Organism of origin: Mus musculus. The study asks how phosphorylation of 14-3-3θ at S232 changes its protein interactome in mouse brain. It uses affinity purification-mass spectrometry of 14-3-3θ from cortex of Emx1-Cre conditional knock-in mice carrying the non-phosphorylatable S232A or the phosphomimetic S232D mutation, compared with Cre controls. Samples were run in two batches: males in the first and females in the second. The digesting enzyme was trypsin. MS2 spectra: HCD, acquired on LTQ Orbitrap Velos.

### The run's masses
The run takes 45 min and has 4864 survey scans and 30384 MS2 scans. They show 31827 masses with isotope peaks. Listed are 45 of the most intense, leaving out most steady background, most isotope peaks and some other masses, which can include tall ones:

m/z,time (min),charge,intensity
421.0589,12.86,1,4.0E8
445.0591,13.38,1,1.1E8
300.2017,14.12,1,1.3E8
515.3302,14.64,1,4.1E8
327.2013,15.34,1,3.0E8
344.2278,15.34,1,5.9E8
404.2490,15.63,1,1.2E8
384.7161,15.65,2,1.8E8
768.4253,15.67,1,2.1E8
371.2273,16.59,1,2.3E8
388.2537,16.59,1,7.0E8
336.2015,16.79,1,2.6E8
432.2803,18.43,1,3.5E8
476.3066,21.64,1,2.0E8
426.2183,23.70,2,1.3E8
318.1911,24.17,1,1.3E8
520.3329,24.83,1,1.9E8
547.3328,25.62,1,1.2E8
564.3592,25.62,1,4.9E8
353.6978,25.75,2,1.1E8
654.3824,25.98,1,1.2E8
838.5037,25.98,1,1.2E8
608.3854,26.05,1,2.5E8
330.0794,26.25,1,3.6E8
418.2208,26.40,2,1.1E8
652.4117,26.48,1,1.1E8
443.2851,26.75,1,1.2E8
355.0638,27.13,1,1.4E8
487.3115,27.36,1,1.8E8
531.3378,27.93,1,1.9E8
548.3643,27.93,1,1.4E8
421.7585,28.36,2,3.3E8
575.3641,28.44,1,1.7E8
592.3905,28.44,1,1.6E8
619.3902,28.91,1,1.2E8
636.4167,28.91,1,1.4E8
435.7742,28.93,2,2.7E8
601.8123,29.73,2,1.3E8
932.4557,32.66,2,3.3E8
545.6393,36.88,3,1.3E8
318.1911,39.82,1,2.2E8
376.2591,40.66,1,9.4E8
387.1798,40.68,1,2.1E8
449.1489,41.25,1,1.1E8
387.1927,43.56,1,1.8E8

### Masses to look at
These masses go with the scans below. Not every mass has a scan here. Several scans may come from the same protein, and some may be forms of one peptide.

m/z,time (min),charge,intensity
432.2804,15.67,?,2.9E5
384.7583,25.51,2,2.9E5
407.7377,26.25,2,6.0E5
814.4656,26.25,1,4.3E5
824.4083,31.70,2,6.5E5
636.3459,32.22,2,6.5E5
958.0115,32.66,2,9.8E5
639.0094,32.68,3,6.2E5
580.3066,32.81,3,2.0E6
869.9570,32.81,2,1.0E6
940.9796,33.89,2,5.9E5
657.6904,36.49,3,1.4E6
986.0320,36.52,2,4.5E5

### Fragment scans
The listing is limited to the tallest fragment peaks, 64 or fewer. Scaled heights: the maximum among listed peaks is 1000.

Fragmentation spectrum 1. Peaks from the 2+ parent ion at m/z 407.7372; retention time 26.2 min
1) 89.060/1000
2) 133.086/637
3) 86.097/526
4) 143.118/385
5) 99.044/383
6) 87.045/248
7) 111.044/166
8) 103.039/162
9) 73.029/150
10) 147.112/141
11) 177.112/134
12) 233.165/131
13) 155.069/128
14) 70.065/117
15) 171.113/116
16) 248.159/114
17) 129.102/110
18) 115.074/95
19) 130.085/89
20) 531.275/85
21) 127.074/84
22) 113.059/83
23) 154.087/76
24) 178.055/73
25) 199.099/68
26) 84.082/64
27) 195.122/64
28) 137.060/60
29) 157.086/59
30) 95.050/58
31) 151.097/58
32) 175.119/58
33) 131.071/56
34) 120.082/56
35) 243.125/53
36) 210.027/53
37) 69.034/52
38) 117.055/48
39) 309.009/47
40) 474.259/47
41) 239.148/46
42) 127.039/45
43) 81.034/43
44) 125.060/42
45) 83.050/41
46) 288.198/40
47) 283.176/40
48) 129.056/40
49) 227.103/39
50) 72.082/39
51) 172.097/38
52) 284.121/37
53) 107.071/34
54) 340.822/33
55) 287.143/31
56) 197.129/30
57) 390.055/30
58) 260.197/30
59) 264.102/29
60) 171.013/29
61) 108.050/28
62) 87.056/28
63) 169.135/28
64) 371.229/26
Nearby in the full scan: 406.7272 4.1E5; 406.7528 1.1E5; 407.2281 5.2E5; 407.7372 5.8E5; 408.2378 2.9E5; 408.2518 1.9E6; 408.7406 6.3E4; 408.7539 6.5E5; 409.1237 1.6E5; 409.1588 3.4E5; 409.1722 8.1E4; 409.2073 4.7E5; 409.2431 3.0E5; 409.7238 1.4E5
Putative peptide: GLLGPETK
Estimated probability: 0.95
Assigned peaks:
- imm P, 70.065
- imm K-NH3, 84.082
- imm L/I, 86.097
- y1-H2O+, 129.102
- y1-NH3+, 130.085
- a2+, 143.118
- y1+, 147.112
- b2+, 171.113
- y2+, 248.159
- int GPE, 284.121
- y4+, 474.259
- y5+, 531.275

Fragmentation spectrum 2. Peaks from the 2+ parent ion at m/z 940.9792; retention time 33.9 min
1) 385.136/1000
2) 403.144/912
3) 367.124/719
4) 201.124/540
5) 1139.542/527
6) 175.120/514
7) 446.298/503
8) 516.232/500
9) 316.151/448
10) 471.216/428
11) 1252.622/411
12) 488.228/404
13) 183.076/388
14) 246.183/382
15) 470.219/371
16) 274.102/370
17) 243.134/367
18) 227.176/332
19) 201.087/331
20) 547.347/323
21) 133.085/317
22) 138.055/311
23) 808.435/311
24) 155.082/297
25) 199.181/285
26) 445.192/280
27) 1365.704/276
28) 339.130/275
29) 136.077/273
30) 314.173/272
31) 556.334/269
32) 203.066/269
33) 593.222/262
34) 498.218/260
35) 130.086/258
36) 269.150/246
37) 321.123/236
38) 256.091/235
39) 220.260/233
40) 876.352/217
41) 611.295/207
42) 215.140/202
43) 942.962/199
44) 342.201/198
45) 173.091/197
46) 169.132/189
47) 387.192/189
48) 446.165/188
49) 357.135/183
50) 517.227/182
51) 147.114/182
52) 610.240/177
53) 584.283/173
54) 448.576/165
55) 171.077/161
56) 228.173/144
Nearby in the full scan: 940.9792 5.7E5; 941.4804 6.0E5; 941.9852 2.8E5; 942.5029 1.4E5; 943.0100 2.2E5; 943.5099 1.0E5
Putative peptide: EASDIILTDDNFTSIVK
Estimated probability: 0.99
Assigned peaks:
- y1-NH3+, 130.086
- y1+, 147.114
- a2+, 173.091
- b2-H2O+, 183.076
- b2+, 201.087
- y2+, 246.183
- int ASD-H2O, 256.091
- int ASD, 274.102
- int SDI, 316.151
- int DII, 342.201
- b4-H2O+, 385.136
- b4+, 403.144
- int LTDD, 445.192
- y4+, 446.298
- b5-H2O+, 498.218
- b5+, 516.232
- y5+, 547.347
- b6-H2O+, 611.295
- y10+, 1139.542
- y11+, 1252.622
- y12+, 1365.704

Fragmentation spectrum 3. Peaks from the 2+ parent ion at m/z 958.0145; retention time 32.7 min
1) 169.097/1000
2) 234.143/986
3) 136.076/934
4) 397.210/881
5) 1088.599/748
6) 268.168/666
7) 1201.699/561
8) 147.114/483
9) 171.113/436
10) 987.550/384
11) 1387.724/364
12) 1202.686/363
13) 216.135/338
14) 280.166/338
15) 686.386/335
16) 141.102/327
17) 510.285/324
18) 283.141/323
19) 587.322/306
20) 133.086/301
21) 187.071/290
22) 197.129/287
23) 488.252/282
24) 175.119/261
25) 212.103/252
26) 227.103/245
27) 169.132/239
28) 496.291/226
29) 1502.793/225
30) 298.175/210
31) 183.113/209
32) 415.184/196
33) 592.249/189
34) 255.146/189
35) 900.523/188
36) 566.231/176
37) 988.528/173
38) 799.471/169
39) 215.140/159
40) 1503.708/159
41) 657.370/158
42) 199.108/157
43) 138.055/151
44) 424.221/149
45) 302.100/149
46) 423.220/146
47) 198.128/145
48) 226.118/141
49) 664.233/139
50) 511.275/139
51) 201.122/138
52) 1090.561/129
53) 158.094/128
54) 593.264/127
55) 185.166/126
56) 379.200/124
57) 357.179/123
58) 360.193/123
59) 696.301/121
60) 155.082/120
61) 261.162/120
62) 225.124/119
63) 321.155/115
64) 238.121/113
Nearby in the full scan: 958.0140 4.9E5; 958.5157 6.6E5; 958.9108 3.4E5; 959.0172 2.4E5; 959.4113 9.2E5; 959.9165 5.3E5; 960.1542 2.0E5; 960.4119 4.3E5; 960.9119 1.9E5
Putative peptide: LGELDGEITSTLVVQQGR
Estimated probability: 0.99
Assigned peaks:
- y1-NH3+, 158.094
- b2+, 171.113
- y1+, 175.119
- y3+, 360.193
- y4+, 488.252
- y5+, 587.322
- y6+, 686.386
- y7+, 799.471
- y8+, 900.523
- y9+, 987.550
- y10+, 1088.599
- y11+, 1201.699
- y13+, 1387.724
- y14+, 1502.793

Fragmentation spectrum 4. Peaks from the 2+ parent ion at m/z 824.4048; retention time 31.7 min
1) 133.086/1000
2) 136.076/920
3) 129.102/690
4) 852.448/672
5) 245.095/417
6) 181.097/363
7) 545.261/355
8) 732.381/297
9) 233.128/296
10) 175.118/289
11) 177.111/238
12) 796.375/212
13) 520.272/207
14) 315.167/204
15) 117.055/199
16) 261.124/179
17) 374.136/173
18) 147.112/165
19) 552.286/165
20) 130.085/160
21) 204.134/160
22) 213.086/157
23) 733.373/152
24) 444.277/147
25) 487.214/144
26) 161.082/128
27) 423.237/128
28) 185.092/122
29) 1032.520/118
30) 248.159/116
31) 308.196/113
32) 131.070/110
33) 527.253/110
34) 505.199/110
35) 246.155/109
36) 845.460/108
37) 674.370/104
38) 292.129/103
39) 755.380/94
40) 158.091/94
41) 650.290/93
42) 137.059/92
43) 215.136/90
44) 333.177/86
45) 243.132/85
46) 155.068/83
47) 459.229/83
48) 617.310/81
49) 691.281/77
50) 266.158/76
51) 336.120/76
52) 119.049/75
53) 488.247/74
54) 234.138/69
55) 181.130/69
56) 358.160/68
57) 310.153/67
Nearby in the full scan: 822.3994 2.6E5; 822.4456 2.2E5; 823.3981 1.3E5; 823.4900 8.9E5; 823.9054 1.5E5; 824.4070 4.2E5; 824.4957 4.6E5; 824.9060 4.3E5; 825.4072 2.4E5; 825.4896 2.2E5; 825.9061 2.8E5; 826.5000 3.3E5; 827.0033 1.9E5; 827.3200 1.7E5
Putative peptide: KYPYPM[+15.9949]PPLPDEGK
Estimated probability: 0.99
Assigned peaks:
- y1-H2O+, 129.102
- y1-NH3+, 130.085
- imm Y, 136.076
- y1+, 147.112
- y2+, 204.134
- int PPL, 308.196
- y3-H2O+, 315.167
- y3+, 333.177
- y5-H2O+, 527.253
- y5+, 545.261
- b4+, 552.286
- y7+, 755.380
- b6+, 796.375
- y8+, 852.448

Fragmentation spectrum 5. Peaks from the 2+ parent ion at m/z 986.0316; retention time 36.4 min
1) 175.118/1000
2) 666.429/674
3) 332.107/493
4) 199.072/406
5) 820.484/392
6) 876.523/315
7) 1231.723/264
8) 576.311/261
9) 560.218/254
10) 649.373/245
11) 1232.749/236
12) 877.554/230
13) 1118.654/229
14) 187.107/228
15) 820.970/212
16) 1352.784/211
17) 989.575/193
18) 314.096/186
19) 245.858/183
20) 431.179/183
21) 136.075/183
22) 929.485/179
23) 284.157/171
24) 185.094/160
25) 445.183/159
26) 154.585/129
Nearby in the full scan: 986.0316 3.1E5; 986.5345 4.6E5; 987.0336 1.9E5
Putative peptide: DTDVEYLEIARPPLALR
Estimated probability: 0.90
Assigned peaks:
- imm Y, 136.075
- y1+, 175.118
- b2-H2O+, 199.072
- b3-H2O+, 314.096
- b3+, 332.107
- b4+, 431.179
- b5+, 560.218
- y6+, 666.429
- y14++, 820.484
- y10-NH3+, 1118.654

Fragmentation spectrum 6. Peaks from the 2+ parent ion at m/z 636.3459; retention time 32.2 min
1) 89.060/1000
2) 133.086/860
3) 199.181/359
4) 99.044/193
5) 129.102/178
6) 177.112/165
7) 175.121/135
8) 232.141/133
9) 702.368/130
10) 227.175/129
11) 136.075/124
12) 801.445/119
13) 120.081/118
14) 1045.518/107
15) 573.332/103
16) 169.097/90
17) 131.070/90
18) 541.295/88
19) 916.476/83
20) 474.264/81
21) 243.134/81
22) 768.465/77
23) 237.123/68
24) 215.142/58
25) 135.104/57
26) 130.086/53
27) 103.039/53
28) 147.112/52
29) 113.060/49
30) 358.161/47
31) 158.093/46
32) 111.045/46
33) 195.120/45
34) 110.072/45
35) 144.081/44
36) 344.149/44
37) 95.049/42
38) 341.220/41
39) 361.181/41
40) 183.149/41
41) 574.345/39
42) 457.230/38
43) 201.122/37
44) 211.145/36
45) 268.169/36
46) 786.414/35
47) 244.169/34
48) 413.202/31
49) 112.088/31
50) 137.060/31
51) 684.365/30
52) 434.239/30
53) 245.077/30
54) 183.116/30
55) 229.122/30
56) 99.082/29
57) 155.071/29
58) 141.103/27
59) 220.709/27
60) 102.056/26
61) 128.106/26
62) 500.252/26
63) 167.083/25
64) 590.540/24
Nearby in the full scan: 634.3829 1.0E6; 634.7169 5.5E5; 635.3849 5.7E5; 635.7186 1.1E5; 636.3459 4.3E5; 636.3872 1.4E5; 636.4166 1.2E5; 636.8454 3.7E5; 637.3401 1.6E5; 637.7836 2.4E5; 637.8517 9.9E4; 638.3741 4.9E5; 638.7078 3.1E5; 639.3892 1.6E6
Putative peptide: LLEDVEVLEGR
Estimated probability: 0.99
Assigned peaks:
- imm E, 102.056
- imm R-NH3, 112.088
- y1-NH3+, 158.093
- y1+, 175.121
- a2+, 199.181
- b2+, 227.175
- y2+, 232.141
- int LED, 358.161
- y3+, 361.181
- int LEDV, 457.230
- y4+, 474.264
- y5+, 573.332
- y6-H2O+, 684.365
- y6+, 702.368
- y7+, 801.445
- y8+, 916.476
- y9+, 1045.518

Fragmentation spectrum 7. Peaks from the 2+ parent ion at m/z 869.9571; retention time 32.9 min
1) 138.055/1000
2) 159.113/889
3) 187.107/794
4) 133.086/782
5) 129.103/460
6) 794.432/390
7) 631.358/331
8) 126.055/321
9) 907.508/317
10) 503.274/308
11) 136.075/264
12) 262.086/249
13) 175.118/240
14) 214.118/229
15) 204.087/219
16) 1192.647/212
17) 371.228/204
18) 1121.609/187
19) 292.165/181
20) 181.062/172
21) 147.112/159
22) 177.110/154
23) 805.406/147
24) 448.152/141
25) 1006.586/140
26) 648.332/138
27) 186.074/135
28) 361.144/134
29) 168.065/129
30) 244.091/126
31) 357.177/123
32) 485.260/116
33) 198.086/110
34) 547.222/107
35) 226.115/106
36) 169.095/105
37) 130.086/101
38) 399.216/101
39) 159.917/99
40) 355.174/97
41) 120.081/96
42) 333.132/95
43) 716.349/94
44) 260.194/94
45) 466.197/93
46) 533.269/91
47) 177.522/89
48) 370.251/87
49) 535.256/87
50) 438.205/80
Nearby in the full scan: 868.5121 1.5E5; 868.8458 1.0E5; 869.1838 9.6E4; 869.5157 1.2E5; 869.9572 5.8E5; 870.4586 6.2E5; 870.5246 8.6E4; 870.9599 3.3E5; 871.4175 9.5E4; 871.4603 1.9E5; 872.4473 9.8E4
Putative peptide: SVVNM[+15.9949]ADVIYKDQLK
Estimated probability: 0.99
Assigned peaks:
- y1-H2O+, 129.103
- y1-NH3+, 130.086
- imm Y, 136.075
- y1+, 147.112
- a2+, 159.113
- b2-H2O+, 169.095
- b2+, 187.107
- y2+, 260.194
- y3-NH3+, 371.228
- y4-H2O+, 485.260
- y4+, 503.274
- y6+, 794.432
- y7+, 907.508
- y8+, 1006.586
- y9+, 1121.609
- y10+, 1192.647

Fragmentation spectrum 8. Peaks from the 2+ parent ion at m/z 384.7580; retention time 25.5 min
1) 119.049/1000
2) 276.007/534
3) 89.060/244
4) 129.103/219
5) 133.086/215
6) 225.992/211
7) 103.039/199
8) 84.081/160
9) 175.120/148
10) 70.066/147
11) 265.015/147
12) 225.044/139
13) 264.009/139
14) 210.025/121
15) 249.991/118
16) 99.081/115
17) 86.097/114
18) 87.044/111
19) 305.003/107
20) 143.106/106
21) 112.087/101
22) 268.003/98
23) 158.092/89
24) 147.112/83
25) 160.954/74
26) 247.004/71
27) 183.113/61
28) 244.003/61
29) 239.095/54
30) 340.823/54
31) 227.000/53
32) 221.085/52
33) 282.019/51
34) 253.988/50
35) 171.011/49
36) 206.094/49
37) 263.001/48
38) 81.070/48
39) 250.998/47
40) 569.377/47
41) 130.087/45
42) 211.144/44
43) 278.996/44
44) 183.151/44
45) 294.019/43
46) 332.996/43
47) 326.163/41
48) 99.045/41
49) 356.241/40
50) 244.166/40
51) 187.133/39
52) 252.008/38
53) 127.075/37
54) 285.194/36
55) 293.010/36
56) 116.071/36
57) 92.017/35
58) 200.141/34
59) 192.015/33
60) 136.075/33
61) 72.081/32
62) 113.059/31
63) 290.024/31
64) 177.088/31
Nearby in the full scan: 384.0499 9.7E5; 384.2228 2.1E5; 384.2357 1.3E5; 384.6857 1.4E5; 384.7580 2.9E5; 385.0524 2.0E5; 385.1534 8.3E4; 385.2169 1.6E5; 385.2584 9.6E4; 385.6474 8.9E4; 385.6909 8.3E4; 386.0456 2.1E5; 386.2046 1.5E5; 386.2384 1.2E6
Putative peptide: KAPLLAR
Estimated probability: 0.65
Assigned peaks:
- imm P, 70.066
- imm K-NH3, 84.081
- imm L/I, 86.097
- imm R-NH3, 112.087
- y1-NH3+, 158.092
- y1+, 175.120
- b2-NH3+, 183.113
- b2+, 200.141
- y5++, 285.194
- y5+, 569.377

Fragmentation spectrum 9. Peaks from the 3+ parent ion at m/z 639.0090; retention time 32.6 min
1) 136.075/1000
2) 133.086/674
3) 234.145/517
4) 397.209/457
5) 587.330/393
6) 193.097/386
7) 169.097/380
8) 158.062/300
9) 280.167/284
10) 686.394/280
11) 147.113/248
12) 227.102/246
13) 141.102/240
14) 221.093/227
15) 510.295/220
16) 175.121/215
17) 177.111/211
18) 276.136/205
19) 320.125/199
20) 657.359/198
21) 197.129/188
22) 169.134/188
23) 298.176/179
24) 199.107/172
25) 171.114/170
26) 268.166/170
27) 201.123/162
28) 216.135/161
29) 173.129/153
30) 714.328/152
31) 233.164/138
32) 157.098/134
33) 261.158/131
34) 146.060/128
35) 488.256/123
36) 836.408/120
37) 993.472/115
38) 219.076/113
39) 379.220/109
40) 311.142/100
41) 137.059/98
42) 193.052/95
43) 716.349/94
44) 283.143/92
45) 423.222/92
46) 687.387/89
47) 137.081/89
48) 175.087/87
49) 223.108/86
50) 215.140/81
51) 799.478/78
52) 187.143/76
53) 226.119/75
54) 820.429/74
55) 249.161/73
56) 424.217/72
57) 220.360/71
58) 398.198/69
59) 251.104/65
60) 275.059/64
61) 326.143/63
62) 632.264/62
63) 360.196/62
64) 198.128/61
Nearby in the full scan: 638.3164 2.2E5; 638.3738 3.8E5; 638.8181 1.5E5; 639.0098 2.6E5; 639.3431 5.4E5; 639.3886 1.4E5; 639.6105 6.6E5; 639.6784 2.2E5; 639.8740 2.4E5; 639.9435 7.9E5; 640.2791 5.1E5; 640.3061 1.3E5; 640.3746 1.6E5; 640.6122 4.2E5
Same neutral mass as scan 3, in a different charge state and at about the same time. The peaks in common include that scan's b2+, y1+, y3+, y4+, y5+, y6+ and y7+.
Putative peptide: LGELDGEITSTLVVQQGR
Estimated probability: 0.90
Assigned peaks:
- b2+, 171.114
- y1+, 175.121
- y3+, 360.196
- y4+, 488.256
- y5+, 587.330
- y12-NH3++, 657.359
- y6+, 686.394
- b7+, 714.328
- y7+, 799.478

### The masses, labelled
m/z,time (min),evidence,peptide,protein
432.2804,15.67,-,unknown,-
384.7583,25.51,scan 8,KAPLLAR (uncertain),"Ank2 (or a close relative), if the peptide is right"
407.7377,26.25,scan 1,GLLGPETK,Dlgap3
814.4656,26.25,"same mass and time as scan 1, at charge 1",GLLGPETK,Dlgap3
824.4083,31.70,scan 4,KYPYPM[+15.9949]PPLPDEGK,Adam22
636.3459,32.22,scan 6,LLEDVEVLEGR,Speg
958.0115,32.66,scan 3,LGELDGEITSTLVVQQGR,Adam22
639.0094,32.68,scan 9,LGELDGEITSTLVVQQGR,Adam22
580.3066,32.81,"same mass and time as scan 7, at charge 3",SVVNM[+15.9949]ADVIYKDQLK,Adam22
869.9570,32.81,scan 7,SVVNM[+15.9949]ADVIYKDQLK,Adam22
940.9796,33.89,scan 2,EASDIILTDDNFTSIVK,Atp2b1 (or a close relative)
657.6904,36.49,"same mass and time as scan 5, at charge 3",DTDVEYLEIARPPLALR,Lgi1
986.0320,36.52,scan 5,DTDVEYLEIARPPLALR,Lgi1

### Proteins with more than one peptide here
- Scans 3, 4, 7 and 9: 3 peptides of Disintegrin and metalloproteinase domain-containing protein 22 (Adam22, Q9R1V6). These scans cover residues 266-280, 612-629 and 877-890 of its 904 residues.